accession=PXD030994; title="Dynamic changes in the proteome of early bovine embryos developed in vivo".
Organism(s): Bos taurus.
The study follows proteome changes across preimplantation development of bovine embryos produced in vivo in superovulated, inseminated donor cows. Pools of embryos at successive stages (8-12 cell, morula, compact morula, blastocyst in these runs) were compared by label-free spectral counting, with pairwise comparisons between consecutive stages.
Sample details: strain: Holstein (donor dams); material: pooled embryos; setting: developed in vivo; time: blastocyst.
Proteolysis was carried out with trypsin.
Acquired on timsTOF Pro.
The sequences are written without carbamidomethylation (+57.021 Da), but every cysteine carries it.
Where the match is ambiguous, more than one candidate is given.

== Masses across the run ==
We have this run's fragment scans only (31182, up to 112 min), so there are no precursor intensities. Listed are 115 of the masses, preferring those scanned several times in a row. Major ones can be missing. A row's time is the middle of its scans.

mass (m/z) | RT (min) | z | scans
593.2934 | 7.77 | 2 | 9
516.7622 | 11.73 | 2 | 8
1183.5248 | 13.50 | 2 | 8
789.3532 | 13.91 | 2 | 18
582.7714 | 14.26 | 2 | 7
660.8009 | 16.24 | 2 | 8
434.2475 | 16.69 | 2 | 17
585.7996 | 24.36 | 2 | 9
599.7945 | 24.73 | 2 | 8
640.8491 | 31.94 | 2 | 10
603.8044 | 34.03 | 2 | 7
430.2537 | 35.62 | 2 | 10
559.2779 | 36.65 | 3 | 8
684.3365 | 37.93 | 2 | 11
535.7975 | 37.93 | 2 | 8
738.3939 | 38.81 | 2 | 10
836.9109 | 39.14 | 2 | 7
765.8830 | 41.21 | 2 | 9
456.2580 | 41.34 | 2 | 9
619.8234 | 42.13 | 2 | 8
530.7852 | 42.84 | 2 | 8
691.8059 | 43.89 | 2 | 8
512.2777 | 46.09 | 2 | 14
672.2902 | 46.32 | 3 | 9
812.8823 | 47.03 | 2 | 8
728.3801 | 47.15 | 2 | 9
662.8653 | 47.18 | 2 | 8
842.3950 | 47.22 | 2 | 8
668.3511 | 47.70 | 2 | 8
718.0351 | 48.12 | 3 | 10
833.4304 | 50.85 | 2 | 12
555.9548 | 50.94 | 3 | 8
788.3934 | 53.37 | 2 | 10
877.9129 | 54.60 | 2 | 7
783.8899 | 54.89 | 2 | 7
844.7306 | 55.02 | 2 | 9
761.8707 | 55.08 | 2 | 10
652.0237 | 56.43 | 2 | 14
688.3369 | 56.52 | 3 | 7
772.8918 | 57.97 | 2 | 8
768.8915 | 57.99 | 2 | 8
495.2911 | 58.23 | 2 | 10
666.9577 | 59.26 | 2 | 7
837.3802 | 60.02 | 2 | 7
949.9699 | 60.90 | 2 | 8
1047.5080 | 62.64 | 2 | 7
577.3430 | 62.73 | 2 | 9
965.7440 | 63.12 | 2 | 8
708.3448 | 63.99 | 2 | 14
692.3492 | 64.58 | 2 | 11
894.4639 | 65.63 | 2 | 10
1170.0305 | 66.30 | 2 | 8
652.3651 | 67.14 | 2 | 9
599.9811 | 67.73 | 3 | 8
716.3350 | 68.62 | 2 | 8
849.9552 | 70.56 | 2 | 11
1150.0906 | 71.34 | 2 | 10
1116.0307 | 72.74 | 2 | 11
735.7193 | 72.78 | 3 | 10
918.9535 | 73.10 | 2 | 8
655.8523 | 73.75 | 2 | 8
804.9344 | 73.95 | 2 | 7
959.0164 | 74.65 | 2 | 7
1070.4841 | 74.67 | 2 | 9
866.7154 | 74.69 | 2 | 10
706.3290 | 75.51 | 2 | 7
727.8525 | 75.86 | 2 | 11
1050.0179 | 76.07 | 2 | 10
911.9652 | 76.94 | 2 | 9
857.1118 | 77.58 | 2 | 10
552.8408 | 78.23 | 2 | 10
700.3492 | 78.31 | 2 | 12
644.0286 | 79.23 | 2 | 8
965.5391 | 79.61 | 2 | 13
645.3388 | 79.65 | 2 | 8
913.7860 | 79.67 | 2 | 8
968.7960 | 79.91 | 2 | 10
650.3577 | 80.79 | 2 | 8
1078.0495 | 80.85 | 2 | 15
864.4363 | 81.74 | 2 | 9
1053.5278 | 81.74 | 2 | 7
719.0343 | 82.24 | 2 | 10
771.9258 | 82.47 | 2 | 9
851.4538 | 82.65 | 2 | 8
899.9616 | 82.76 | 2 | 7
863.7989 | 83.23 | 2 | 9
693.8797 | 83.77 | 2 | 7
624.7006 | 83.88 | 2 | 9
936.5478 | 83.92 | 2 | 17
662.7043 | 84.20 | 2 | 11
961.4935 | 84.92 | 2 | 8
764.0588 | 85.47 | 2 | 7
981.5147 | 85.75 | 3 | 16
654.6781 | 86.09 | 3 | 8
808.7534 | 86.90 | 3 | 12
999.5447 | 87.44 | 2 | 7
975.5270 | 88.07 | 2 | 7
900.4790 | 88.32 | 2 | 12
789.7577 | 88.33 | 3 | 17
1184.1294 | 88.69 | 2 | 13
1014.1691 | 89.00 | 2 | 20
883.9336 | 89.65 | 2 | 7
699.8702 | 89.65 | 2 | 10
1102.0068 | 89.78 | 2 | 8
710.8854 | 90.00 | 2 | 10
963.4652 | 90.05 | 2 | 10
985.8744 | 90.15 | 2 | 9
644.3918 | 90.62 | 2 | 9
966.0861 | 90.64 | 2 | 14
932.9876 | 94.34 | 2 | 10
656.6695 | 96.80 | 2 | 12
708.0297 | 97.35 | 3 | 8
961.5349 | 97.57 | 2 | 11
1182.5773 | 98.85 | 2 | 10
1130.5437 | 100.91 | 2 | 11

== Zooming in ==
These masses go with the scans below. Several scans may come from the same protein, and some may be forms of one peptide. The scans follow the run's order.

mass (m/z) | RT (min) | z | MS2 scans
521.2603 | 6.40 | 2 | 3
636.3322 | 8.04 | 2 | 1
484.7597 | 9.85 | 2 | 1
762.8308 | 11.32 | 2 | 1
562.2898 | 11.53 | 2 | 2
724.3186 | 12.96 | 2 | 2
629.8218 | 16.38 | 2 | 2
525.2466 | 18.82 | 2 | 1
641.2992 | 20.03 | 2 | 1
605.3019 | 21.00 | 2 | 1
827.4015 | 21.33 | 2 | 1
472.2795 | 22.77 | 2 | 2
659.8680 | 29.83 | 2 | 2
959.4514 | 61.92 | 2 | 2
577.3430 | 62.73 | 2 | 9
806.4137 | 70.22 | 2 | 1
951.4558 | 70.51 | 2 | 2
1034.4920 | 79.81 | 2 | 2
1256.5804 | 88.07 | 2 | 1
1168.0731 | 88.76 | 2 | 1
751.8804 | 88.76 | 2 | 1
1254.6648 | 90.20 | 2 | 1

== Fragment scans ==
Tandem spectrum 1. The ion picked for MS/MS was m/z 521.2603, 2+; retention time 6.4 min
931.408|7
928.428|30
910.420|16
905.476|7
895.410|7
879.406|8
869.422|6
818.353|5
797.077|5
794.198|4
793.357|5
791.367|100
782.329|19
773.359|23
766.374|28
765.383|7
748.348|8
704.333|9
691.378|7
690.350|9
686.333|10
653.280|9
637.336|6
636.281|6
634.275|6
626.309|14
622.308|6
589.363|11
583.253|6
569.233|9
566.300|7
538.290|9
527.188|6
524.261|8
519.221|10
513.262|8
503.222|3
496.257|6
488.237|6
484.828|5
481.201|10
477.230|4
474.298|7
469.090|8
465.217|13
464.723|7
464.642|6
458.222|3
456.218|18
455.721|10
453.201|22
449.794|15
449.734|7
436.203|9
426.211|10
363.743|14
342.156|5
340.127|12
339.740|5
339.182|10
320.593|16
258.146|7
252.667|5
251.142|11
Annotation: y6 at 704.33, y7 at 791.37, y8 at 928.43, y8^2+ at 464.72, b4 at 453.20, b5 at 566.30, b6 at 637.34, b7 at 766.37, b8 at 895.41, y2-H2O at 258.15, y4-H2O at 458.22, y6-H2O at 686.33, y7-H2O at 773.36, y8-H2O at 910.42, y8-H2O^2+ at 455.72, y8-NH3^2+ at 456.22, b7-H2O at 748.35
Putative peptide: IHSDLAEEK
Posterior probability: 0.99
Next best: none found
Source protein: Desmoglein 2 (DSG2, A0AAA9RYG1)

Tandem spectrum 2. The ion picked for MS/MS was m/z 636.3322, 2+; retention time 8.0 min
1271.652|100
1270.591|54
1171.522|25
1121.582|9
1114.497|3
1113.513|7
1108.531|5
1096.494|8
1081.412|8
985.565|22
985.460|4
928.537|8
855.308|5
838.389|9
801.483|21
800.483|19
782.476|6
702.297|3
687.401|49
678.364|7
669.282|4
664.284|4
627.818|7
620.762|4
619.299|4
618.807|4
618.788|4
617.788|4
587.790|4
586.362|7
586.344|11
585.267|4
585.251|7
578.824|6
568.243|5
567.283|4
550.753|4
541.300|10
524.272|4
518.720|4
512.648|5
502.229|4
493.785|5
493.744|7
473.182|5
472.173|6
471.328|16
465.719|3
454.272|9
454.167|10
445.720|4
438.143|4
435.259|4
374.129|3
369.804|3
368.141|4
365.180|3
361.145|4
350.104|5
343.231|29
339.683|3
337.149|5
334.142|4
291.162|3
Annotation: y3 at 343.23, y4 at 471.33, y5 at 586.36, y6 at 687.40, y7 at 800.48, y8 at 928.54, y9 at 985.57, y11^2+ at 578.82, b5 at 472.17, b6 at 585.27, y7-H2O at 782.48, y10-H2O^2+ at 541.30, b5-H2O at 454.17, b6-NH3 at 568.24, b7-NH3 at 669.28, b11-NH3 at 1108.53, p-NH3^2+ at 627.82, p at 1271.65
Putative peptide: DGNGQITDKPVK
Posterior probability: 0.99
Next best: none found
Source protein: Desmoglein 2 (DSG2, A0AAA9RYG1)
Looks chimeric with: VGEFCHSHGIK [z=2] - y4 at 454.27, y6 at 678.36, y8 at 985.46, y10 at 1171.52

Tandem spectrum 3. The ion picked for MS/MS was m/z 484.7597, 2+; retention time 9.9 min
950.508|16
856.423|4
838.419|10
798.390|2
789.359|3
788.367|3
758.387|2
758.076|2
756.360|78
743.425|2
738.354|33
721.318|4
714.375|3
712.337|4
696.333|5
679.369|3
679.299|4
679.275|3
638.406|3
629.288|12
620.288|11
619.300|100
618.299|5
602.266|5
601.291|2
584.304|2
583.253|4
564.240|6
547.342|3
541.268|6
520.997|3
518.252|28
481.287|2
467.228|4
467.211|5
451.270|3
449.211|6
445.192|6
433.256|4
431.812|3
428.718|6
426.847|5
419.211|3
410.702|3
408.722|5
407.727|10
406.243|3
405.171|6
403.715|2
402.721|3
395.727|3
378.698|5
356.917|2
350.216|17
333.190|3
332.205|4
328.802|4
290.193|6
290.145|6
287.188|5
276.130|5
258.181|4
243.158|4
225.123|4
Annotation: y2 at 290.15, y3 at 405.17, y4 at 518.25, y5 at 619.30, y6 at 756.36, b3 at 350.22, b4 at 451.27, b6 at 679.37, y5-H2O at 601.29, y6-H2O at 738.35, y7-H2O^2+ at 419.21, b3-H2O at 332.21, b4-H2O at 433.26, int TLDD at 445.19
Putative peptide: LVHTLDDR
Posterior probability: 0.99
Next best: none found
Source protein: Serrate RNA effector molecule homolog (SRRT, A4IFB1)

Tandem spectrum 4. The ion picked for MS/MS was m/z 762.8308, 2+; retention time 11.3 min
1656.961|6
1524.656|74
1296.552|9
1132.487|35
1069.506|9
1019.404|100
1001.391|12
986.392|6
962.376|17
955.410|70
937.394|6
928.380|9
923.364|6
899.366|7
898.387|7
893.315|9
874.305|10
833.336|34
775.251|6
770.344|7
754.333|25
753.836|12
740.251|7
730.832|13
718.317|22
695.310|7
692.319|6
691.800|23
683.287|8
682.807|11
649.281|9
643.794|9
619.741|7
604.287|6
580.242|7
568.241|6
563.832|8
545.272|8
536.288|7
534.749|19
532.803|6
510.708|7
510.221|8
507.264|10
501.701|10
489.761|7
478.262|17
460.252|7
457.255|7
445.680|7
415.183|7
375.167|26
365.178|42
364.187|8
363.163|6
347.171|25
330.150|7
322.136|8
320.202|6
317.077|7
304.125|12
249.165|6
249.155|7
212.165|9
Annotation: y6 at 718.32, y7 at 833.34, y8 at 962.38, y9 at 1019.40, y10 at 1132.49, y12^2+ at 691.80, b7 at 692.32, y8-CH4SO at 898.39, y9-CH4SO at 955.41, y9-H2O at 1001.39, y9-NH3^2+ at 501.70, y12-NH3^2+ at 683.29, b4-H2O at 375.17, b6-H2O at 545.27, p-CH4SO^2+ at 730.83, p-H2O^2+ at 753.84, p-NH3^2+ at 754.33, p at 1524.66, int ASY-H2O at 304.13, int ASY at 322.14, int SYI at 364.19, int IGED at 415.18
Putative peptide: AASYIGEDDM[+15.9949]HTAK
Posterior probability: 0.90
Next best: none found
Source protein: Desmoglein 2 (DSG2, A0AAA9RYG1)

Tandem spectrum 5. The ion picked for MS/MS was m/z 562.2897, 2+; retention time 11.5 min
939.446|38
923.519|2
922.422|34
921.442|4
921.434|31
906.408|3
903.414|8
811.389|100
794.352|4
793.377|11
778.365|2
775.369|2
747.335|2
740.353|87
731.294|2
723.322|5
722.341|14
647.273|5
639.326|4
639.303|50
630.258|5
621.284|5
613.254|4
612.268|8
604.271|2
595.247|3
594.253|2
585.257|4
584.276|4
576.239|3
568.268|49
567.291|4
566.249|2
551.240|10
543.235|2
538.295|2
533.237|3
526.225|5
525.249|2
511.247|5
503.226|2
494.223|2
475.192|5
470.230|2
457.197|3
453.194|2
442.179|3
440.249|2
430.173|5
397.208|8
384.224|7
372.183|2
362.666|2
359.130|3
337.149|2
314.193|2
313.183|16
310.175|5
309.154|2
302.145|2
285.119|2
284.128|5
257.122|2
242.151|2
Annotation: y2 at 310.18, y3 at 397.21, y4 at 511.25, y5 at 568.27, y6 at 639.30, y7 at 740.35, y8 at 811.39, y9 at 939.45, y9^2+ at 470.23, b3 at 313.18, b4 at 384.22, y4-NH3 at 494.22, y5-NH3 at 551.24, y7-H2O at 722.34, y7-NH3 at 723.32, y8-H2O at 793.38, y9-H2O at 921.44, y9-NH3 at 922.42, b6-H2O at 538.30, int LQ at 242.15, int QATA at 372.18
Putative peptide: ALQATAGNSYK
Posterior probability: 0.99
Next best: none found
Source protein: Lysosome-associated membrane glycoprotein 1 (LAMP1, Q05204)

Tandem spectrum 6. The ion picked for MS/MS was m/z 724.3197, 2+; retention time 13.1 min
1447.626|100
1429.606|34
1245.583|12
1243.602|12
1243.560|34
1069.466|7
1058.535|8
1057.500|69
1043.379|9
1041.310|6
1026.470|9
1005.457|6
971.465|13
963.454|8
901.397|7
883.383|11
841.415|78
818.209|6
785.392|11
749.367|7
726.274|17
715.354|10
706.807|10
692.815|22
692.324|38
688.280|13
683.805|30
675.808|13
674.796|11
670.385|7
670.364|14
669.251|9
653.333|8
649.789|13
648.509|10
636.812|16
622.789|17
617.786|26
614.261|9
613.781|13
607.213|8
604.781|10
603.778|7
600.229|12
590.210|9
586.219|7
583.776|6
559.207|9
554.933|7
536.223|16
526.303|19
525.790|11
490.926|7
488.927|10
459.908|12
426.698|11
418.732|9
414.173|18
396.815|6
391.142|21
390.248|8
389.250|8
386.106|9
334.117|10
Annotation: y3 at 389.25, y4 at 526.30, y6 at 670.36, y8 at 841.42, y10 at 1057.50, y11 at 1243.60, b3 at 391.14, b5 at 607.21, y6-NH3 at 653.33, y11-NH3^2+ at 613.78, b4-CH4SO at 414.17, p-CH4SO^2+ at 692.32, p at 1447.63
Putative peptide: GM[+15.9949]WSEGNGSHTIR
Posterior probability: 0.99
Next best: none found
Source protein: Staphylococcal nuclease domain-containing protein 1 (SND1, Q863B3)

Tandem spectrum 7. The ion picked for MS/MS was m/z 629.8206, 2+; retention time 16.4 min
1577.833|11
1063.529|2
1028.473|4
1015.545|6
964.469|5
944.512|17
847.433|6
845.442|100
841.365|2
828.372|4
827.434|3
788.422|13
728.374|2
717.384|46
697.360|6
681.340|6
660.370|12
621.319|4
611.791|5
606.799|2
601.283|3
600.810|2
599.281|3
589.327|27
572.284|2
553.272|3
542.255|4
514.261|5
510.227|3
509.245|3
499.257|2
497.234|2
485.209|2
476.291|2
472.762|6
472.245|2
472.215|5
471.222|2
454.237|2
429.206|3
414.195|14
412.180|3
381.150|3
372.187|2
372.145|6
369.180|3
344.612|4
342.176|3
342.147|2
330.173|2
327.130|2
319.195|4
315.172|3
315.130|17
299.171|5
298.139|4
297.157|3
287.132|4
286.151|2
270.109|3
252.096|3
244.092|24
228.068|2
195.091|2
Annotation: y3 at 319.20, y7 at 589.33, y8 at 660.37, y9 at 717.38, y10 at 788.42, y11 at 845.44, y12 at 944.51, y12^2+ at 472.76, y13 at 1015.55, b3 at 244.09, b4 at 315.13, b5 at 414.20, b6 at 471.22, b7 at 542.26, b8 at 599.28, b12 at 841.37, y11-H2O at 827.43, a4 at 287.13, a7 at 514.26, int GAAV at 299.17
Putative peptide: DGAAVGAGAGGGVTAK
Posterior probability: 0.99
Next best: none found
Source protein: Desmoglein 2 (DSG2, A0AAA9RYG1)

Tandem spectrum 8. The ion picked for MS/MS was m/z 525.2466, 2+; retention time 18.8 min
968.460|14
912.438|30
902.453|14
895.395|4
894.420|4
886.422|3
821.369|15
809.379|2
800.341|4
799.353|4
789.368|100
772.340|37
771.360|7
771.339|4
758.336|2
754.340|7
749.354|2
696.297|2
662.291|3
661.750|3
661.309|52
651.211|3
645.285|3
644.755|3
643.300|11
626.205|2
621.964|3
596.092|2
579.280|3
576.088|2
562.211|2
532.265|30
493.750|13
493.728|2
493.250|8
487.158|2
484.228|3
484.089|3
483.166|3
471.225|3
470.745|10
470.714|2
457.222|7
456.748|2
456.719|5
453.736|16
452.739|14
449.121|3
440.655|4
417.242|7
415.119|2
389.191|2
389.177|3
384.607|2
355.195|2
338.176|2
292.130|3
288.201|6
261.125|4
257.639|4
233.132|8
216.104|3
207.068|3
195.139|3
Annotation: y2 at 288.20, y3 at 417.24, y4 at 532.27, y5 at 661.31, y6 at 789.37, y7 at 902.45, b2 at 261.13, y5-H2O at 643.30, y6-H2O at 771.36, y6-NH3 at 772.34, a2 at 233.13, p-CH4SO^2+ at 493.25
Putative peptide: M[+15.9949]LQEDELR
Posterior probability: 0.99
Next best: none found
Source protein: ADP-ribosylation factor 4 (ARF4, Q3SZF2)

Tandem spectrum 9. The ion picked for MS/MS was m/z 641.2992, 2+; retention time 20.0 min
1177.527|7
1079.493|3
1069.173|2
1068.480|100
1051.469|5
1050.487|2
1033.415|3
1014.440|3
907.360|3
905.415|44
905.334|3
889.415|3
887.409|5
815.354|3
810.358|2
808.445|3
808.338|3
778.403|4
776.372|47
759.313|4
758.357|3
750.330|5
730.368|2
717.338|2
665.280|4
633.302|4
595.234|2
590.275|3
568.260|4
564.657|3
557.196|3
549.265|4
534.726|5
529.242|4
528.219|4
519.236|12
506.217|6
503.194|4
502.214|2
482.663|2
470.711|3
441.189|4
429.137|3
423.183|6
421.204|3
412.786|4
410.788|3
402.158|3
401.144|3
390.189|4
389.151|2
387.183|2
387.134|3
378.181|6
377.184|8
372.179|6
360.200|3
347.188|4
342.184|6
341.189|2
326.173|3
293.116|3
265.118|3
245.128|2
Annotation: y3 at 390.19, y4 at 519.24, y7 at 776.37, y8 at 905.42, y9 at 1068.48, b3 at 377.18, b4 at 506.22, y3-H2O at 372.18, y4-NH3 at 502.21, y7-H2O at 758.36, y8-H2O at 887.41, int EGSI at 387.18
Putative peptide: NVYEGSIEENK
Posterior probability: 0.90
Next best: none found
Source protein: Desmoglein 2 (DSG2, A0AAA9RYG1)

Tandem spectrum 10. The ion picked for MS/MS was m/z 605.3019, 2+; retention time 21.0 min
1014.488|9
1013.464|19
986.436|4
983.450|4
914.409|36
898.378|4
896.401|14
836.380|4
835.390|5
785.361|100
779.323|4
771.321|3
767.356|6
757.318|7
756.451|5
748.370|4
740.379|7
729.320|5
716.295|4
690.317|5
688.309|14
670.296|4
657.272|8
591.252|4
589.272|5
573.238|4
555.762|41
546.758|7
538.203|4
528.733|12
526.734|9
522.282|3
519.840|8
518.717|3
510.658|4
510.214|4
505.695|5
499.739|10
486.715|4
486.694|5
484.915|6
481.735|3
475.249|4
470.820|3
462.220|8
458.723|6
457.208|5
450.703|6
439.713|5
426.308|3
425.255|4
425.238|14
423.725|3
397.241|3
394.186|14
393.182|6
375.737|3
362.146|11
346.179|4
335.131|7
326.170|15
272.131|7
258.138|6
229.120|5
Annotation: y4 at 462.22, y5 at 591.25, y6 at 688.31, y7 at 785.36, y7^2+ at 393.18, y8 at 914.41, y9 at 1013.46, y10^2+ at 555.76, b4 at 425.24, b5 at 522.28, b7 at 748.37, y2-H2O at 258.14, y5-H2O at 573.24, y6-H2O at 670.30, y7-H2O at 767.36, y8-H2O at 896.40, y10-H2O^2+ at 546.76, a4 at 397.24, int PVE at 326.17, int PPEGE at 510.21
Putative peptide: VPVEPPEGEEK
Posterior probability: 0.99
Next best: none found
Source protein: Chromodomain-helicase-DNA-binding protein 4 (CHD4, F1N3F6)

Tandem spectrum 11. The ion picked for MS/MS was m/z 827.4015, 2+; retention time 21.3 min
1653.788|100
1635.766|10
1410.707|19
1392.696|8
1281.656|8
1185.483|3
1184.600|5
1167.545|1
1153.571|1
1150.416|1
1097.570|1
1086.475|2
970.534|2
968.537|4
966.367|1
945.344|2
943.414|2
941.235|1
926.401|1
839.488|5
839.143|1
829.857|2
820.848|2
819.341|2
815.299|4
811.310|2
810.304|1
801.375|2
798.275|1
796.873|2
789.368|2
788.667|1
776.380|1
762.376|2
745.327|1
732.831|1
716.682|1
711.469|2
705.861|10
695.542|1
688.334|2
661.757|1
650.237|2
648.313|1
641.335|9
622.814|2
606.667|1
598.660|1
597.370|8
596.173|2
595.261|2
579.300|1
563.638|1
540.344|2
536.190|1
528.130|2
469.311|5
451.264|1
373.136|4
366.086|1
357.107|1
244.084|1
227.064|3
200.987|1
Annotation: y4 at 469.31, y5 at 540.34, y6 at 597.37, y8 at 839.49, y9 at 968.54, y10 at 1097.57, y11 at 1184.60, y12 at 1281.66, y12^2+ at 641.34, y13 at 1410.71, y13^2+ at 705.86, b3 at 373.14, b7 at 815.30, b11 at 1185.48, y13-H2O at 1392.70, b2-NH3 at 227.06, b7-NH3 at 798.28, b14-H2O^2+ at 745.33, p at 1653.79
Putative peptide: NEEPSEEELGAPKPK
Posterior probability: 0.99
Next best: none found
Source protein: Nucleolar RNA helicase 2 (DDX21, A4FV23)

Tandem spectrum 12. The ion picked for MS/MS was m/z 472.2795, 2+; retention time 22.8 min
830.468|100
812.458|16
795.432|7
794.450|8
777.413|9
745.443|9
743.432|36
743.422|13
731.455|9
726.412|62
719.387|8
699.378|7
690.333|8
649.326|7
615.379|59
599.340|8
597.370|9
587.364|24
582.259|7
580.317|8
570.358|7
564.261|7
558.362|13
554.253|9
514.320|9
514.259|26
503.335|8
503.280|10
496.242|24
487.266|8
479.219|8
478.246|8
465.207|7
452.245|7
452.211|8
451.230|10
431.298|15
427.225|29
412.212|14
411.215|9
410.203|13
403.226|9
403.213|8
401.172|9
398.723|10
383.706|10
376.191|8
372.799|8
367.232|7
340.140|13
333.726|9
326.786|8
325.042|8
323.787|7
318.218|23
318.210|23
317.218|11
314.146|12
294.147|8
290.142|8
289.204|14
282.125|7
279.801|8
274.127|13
Annotation: y3 at 317.22, y5 at 558.36, y6 at 615.38, y7 at 743.43, y8 at 830.47, b5 at 514.26, y7-NH3 at 726.41, y8-H2O at 812.46, b5-H2O at 496.24, int QGQ at 314.15, int SQGQ at 401.17, int QGQI at 427.23
Putative peptide: LSQGQILGK
Posterior probability: 0.99
Next best: none found
Source protein: Desmoglein 2 (DSG2, A0AAA9RYG1)

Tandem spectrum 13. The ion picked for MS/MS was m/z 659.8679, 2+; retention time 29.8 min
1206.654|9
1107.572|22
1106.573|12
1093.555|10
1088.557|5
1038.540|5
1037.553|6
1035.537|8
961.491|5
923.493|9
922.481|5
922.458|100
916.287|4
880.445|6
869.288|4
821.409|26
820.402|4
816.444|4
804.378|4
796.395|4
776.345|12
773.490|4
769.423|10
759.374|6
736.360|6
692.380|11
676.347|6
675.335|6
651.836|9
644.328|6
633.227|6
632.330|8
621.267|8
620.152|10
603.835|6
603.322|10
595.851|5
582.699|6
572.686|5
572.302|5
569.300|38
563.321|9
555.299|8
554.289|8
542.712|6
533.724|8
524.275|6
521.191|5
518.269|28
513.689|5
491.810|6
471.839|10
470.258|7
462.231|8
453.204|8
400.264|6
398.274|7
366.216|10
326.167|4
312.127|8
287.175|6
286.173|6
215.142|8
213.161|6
Annotation: y3 at 400.26, y4 at 563.32, y5 at 692.38, y6 at 821.41, y7 at 922.46, y8 at 1035.54, y8^2+ at 518.27, y9 at 1106.57, y10^2+ at 603.32, b2 at 213.16, y5-NH3 at 675.34, y6-NH3 at 804.38, y9-H2O at 1088.56, int AIT at 286.17
Putative peptide: IVAITEEYPRK
Posterior probability: 0.99
Next best: none found
Source protein: Desmoglein 2 (DSG2, A0AAA9RYG1)

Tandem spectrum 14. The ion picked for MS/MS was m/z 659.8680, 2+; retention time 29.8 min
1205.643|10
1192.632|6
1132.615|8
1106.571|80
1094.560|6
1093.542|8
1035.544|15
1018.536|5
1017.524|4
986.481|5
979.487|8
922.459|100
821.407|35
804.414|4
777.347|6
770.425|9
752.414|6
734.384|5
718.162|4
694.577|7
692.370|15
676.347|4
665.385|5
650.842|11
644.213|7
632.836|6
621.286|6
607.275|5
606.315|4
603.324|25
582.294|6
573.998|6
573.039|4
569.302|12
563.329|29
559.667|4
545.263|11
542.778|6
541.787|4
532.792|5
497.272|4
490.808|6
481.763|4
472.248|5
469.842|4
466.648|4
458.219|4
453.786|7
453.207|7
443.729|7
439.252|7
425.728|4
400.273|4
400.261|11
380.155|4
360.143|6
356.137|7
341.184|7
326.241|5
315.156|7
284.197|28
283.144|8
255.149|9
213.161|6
Same precursor as scan 13 and at about the same time. Shared peaks include that scan's y3, y4, y5, y6, y7, y8, y9 and y10^2+.
Annotation: y3 at 400.26, y4 at 563.33, y5 at 692.37, y6 at 821.41, y7 at 922.46, y8 at 1035.54, y9 at 1106.57, y10 at 1205.64, y10^2+ at 603.32, b2 at 213.16, b3 at 284.20, y8-H2O at 1017.52, y8-NH3 at 1018.54
Putative peptide: IVAITEEYPRK
Posterior probability: 0.99
Next best: none found
Source protein: Desmoglein 2 (DSG2, A0AAA9RYG1)

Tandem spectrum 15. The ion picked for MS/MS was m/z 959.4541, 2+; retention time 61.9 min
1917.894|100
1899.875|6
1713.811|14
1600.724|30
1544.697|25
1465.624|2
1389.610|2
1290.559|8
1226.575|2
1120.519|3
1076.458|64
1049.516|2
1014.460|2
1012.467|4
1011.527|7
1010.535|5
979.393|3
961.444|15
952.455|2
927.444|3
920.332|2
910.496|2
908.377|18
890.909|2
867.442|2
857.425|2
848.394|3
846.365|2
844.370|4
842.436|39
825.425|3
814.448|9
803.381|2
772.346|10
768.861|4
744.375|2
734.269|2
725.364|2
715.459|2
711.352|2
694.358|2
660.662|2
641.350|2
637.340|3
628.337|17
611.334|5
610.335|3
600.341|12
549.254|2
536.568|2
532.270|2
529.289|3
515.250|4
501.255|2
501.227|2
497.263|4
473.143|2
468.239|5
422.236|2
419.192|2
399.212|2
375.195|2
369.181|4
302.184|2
Annotation: y5 at 549.25, y8 at 908.38, y9 at 979.39, y10 at 1076.46, y12 at 1290.56, y13 at 1389.61, y15^2+ at 772.35, y16 at 1600.72, y17 at 1713.81, y17^2+ at 857.43, b4 at 375.20, b7 at 628.34, b9 at 842.44, b11 at 1010.54, y8-CH4SO at 844.37, y10-CH4SO at 1012.47, y17-H2O^2+ at 848.39, b7-H2O at 610.34, b8-H2O at 725.36, p-CH4SO^2+ at 927.44, p at 1917.89, int PGVDV at 468.24
Putative peptide: GFIGPGVDVPAPDM[+15.9949]STGER
Posterior probability: 0.90
Next best: none found
Source protein: Glutamate dehydrogenase 1, mitochondrial (GLUD1, P00366)

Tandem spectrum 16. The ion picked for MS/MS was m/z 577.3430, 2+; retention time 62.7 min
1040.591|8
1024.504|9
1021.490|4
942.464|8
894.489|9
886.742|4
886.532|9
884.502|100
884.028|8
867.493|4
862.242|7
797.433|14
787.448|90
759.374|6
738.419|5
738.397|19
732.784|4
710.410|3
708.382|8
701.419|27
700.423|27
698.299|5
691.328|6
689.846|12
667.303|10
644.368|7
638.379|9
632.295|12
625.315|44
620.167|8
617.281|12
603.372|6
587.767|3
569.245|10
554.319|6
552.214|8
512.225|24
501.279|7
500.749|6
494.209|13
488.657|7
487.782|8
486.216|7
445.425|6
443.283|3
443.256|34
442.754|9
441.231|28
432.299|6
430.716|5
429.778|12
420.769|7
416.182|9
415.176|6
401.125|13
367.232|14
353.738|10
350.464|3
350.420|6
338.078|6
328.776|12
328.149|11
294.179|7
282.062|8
Annotation: y5 at 603.37, y6 at 700.42, y7 at 787.45, y8 at 884.50, y8^2+ at 442.75, y10 at 1040.59, b4 at 367.23, b9 at 894.49, int PTE at 328.15, int SPTE at 415.18, int PTEI at 441.23, int PTEII at 554.32, int PSPTEI at 625.32
Putative peptide: IGVPSPTEIIK
Posterior probability: 0.99
Next best: none found
Source protein: Nucleolar RNA helicase 2 (DDX21, A4FV23)

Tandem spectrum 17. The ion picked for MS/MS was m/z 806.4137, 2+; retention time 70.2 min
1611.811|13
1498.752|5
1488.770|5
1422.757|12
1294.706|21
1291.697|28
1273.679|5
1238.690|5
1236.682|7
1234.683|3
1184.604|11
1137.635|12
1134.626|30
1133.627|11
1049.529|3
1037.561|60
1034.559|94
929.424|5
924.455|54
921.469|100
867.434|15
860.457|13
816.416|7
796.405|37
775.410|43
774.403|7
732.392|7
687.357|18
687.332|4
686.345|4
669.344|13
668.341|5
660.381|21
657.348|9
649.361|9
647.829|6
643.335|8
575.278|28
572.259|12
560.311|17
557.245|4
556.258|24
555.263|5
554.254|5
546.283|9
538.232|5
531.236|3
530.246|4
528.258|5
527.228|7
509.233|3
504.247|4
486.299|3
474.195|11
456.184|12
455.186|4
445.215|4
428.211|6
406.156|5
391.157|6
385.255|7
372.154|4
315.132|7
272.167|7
Annotation: y2 at 272.17, y3 at 385.26, y4 at 486.30, y5 at 649.36, y6 at 796.41, y7 at 867.43, y8 at 924.46, y10 at 1184.60, y13 at 1498.75, b4 at 428.21, b5 at 575.28, b8 at 816.42, y8-CH4SO at 860.46, y11-H2O^2+ at 647.83, p at 1611.81, int DQF at 391.16
Putative peptide: IADQFLGAM[+15.9949]YTLPR
Posterior probability: 0.99
Next best: none found
Source protein: Lysine-specific histone demethylase (KDM1A, F1MBS5)

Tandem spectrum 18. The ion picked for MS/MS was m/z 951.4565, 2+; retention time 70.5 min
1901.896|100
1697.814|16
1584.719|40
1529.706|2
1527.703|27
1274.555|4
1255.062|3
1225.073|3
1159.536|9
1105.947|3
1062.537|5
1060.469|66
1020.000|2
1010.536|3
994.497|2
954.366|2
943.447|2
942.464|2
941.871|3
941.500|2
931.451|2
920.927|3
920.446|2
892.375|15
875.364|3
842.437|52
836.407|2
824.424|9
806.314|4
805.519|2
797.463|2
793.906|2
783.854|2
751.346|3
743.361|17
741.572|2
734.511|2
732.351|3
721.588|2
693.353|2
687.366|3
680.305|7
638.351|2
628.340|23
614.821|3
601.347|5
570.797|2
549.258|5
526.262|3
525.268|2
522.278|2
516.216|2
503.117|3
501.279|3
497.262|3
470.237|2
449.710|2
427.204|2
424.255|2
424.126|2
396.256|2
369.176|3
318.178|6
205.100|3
Against scan 15, the neutral mass is about 16.00 Da lighter. Recurring here: that scan's b7, b9, b11 and y5. Moved by the same mass: that scan's y8 to 892.38, y10 to 1060.47, y12 to 1274.56, y16 to 1584.72, y17 to 1697.81.
Annotation: y5 at 549.26, y6 at 680.31, y8 at 892.38, y10 at 1060.47, y11 at 1159.54, y12 at 1274.56, y15 at 1527.70, y16 at 1584.72, y17 at 1697.81, b2 at 205.10, b3 at 318.18, b7 at 628.34, b8 at 743.36, b9 at 842.44, b11 at 1010.54, y8-NH3 at 875.36, y16-H2O^2+ at 783.85, b9-H2O at 824.42, p-H2O^2+ at 942.46, p at 1901.90, int PGVD at 369.18
Putative peptide: GFIGPGVDVPAPDMSTGER
Posterior probability: 0.99
Next best: none found
Source protein: Glutamate dehydrogenase 1, mitochondrial (GLUD1, P00366)

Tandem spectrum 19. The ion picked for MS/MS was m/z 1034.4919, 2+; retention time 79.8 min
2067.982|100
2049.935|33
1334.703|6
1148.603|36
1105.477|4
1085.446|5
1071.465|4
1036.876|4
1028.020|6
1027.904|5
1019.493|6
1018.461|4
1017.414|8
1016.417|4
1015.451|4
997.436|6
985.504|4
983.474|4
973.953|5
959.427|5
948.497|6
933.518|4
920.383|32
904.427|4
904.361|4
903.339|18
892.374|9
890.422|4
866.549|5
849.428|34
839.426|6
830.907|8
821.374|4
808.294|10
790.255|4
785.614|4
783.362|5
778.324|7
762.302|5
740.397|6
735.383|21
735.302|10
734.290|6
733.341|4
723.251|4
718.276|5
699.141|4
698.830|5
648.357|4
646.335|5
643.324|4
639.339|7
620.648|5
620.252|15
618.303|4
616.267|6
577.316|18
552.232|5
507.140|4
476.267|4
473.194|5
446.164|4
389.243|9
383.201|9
Annotation: y3 at 389.24, y4 at 476.27, y5 at 577.32, y6 at 648.36, y7 at 735.38, y8 at 849.43, y9 at 948.50, y11 at 1148.60, y12 at 1334.70, b5 at 620.25, b6 at 734.29, b7 at 920.38, b7-NH3 at 903.34, b8-H2O at 1015.45, b8-NH3 at 1016.42, a7 at 892.37, p at 2067.98
Putative peptide: FEDIDNWISVNSATSEIK
Posterior probability: 0.99
Next best: none found
Source protein: Desmoglein 2 (DSG2, A0AAA9RYG1)

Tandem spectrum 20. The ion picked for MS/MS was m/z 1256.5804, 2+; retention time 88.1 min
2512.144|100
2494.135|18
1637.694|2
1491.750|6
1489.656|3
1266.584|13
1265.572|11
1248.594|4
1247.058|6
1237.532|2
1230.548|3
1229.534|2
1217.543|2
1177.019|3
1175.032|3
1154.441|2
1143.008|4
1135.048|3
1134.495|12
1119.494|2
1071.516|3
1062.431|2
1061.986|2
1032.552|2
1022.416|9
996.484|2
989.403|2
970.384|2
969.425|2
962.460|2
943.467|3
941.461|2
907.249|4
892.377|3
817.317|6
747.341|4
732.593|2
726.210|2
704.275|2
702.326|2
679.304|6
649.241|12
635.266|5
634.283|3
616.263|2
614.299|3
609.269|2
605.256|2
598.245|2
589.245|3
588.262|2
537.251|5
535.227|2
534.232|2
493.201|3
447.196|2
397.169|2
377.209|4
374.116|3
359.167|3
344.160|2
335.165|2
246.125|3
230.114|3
Annotation: y3 at 377.21, y6 at 679.30, y11 at 1265.57, y13 at 1491.75, y18^2+ at 996.48, b3 at 374.12, b5 at 634.28, b10 at 1134.50, b5-H2O at 616.26, b11-NH3 at 1230.55, p at 2512.14, y11 isotope at 1266.58
Putative peptide: EDEFLSDGQLLPDNFIAACTEK
Posterior probability: 0.90
Next best: none found
Source protein: S-formylglutathione hydrolase (ESD, Q08E20)

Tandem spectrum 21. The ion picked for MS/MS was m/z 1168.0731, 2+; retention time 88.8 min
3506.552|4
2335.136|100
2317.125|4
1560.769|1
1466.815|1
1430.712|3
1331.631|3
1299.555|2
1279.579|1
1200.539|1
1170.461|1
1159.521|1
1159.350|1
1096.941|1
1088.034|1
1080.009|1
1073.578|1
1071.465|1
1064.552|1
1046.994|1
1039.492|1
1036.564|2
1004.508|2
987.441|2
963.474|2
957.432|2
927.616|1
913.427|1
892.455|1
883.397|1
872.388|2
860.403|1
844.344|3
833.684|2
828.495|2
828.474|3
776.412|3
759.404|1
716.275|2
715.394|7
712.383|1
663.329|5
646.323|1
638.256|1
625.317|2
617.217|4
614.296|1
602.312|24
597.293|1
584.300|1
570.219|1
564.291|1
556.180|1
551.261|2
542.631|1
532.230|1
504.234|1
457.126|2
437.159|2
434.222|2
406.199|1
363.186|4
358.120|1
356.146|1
Annotation: y3 at 363.19, y4 at 434.22, y6 at 602.31, y7 at 715.39, y8 at 828.47, y12 at 1331.63, y13 at 1430.71, b3 at 406.20, b6 at 663.33, b7 at 776.41, b11 at 1279.58, y6-H2O at 584.30, b5-H2O at 532.23
Putative peptide: IYEGSILEVDCDILIPAASEK
Posterior probability: 0.90
Next best: none found
Source protein: Glutamate dehydrogenase 1, mitochondrial (GLUD1, P00366)

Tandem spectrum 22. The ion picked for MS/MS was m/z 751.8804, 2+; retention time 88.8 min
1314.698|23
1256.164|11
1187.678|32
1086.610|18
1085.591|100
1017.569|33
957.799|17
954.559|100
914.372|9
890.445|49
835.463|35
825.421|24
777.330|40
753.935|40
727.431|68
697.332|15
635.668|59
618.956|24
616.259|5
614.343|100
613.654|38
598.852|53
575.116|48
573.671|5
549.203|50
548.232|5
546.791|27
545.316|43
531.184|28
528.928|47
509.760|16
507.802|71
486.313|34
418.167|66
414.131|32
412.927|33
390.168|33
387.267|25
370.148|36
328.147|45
Annotation: y5 at 614.34, y6 at 727.43, y8 at 954.56, y9 at 1085.59, b3 at 418.17, b4 at 549.20, b4-H2O at 531.18, a3 at 390.17
Putative peptide: [+42.0106]-M[+15.9949]EVMNLIEQPIK
Posterior probability: 0.90
Next best: none found
Source protein: Junction plakoglobin (JUP, Q8SPJ1)

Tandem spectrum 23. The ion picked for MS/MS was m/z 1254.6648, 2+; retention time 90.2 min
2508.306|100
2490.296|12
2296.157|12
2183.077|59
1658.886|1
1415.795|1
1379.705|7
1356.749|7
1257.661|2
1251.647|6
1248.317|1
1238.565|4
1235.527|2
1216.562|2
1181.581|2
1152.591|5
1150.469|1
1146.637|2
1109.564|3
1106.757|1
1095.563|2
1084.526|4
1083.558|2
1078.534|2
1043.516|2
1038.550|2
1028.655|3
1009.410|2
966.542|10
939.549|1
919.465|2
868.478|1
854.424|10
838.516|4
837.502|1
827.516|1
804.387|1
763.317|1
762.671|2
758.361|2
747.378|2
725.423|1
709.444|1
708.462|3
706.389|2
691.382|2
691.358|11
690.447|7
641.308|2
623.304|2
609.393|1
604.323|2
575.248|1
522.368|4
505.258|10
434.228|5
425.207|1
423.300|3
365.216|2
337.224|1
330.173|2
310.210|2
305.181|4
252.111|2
Annotation: y3 at 305.18, y4 at 434.23, y5 at 505.26, y6 at 604.32, y7 at 691.36, y8 at 854.42, y10 at 1095.56, y11 at 1152.59, y12 at 1251.65, y13 at 1379.71, y19^2+ at 1043.52, y20 at 2183.08, y21 at 2296.16, b4 at 423.30, b5 at 522.37, b6 at 609.39, b7 at 708.46, b8 at 837.50, b9 at 966.54, b11 at 1257.66, b12 at 1356.75, y10-NH3 at 1078.53, b7-H2O at 690.45, p at 2508.31, int LPV at 310.21, int PVSVEE at 641.31
Putative peptide: VILPVSVEEYQVGQLYSVAEASK
Posterior probability: 0.99
Next best: none found
Source protein: Phosphatidylinositol transfer protein alpha isoform (PITPNA, Q2HJ54)

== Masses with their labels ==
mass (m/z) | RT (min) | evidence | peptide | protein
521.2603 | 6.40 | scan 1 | IHSDLAEEK | DSG2
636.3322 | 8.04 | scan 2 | DGNGQITDKPVK | DSG2
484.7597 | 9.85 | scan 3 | LVHTLDDR | SRRT
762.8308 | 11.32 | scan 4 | AASYIGEDDM[+15.9949]HTAK | DSG2
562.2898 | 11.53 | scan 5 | ALQATAGNSYK | LAMP1
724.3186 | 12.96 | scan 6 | GM[+15.9949]WSEGNGSHTIR | SND1
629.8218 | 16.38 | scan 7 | DGAAVGAGAGGGVTAK | DSG2
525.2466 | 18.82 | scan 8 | M[+15.9949]LQEDELR | ARF4
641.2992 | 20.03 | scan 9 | NVYEGSIEENK | DSG2
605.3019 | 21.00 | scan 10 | VPVEPPEGEEK | CHD4
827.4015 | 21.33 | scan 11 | NEEPSEEELGAPKPK | DDX21
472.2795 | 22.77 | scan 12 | LSQGQILGK | DSG2
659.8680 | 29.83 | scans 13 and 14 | IVAITEEYPRK | DSG2
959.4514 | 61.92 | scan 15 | GFIGPGVDVPAPDM[+15.9949]STGER | GLUD1
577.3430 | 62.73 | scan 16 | IGVPSPTEIIK | DDX21
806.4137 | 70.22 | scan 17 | IADQFLGAM[+15.9949]YTLPR | KDM1A
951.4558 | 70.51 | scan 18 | GFIGPGVDVPAPDMSTGER | GLUD1
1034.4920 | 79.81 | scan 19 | FEDIDNWISVNSATSEIK | DSG2
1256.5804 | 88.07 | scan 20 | EDEFLSDGQLLPDNFIAACTEK | ESD
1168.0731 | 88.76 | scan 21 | IYEGSILEVDCDILIPAASEK | GLUD1
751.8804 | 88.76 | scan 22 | [+42.0106]-M[+15.9949]EVMNLIEQPIK | JUP
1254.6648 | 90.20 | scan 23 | VILPVSVEEYQVGQLYSVAEASK | PITPNA

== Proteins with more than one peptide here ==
- Scans 1, 2, 4, 7, 9, 12, 13, 14 and 19: 8 peptides of Desmoglein 2 (DSG2, A0AAA9RYG1). These scans cover residues 154-162, 324-335, 356-366, 485-493, 512-529, 550-560, 827-842 and 930-943 of its 1269 residues.
- Scans 11 and 16: 2 peptides of Nucleolar RNA helicase 2 (DDX21, A4FV23). These scans cover residues 119-133 and 564-574 of its 784 residues.
- Scans 15, 18 and 21: 2 peptides of Glutamate dehydrogenase 1, mitochondrial (GLUD1, P00366). These scans cover residues 213-231 and 366-386 of its 558 residues.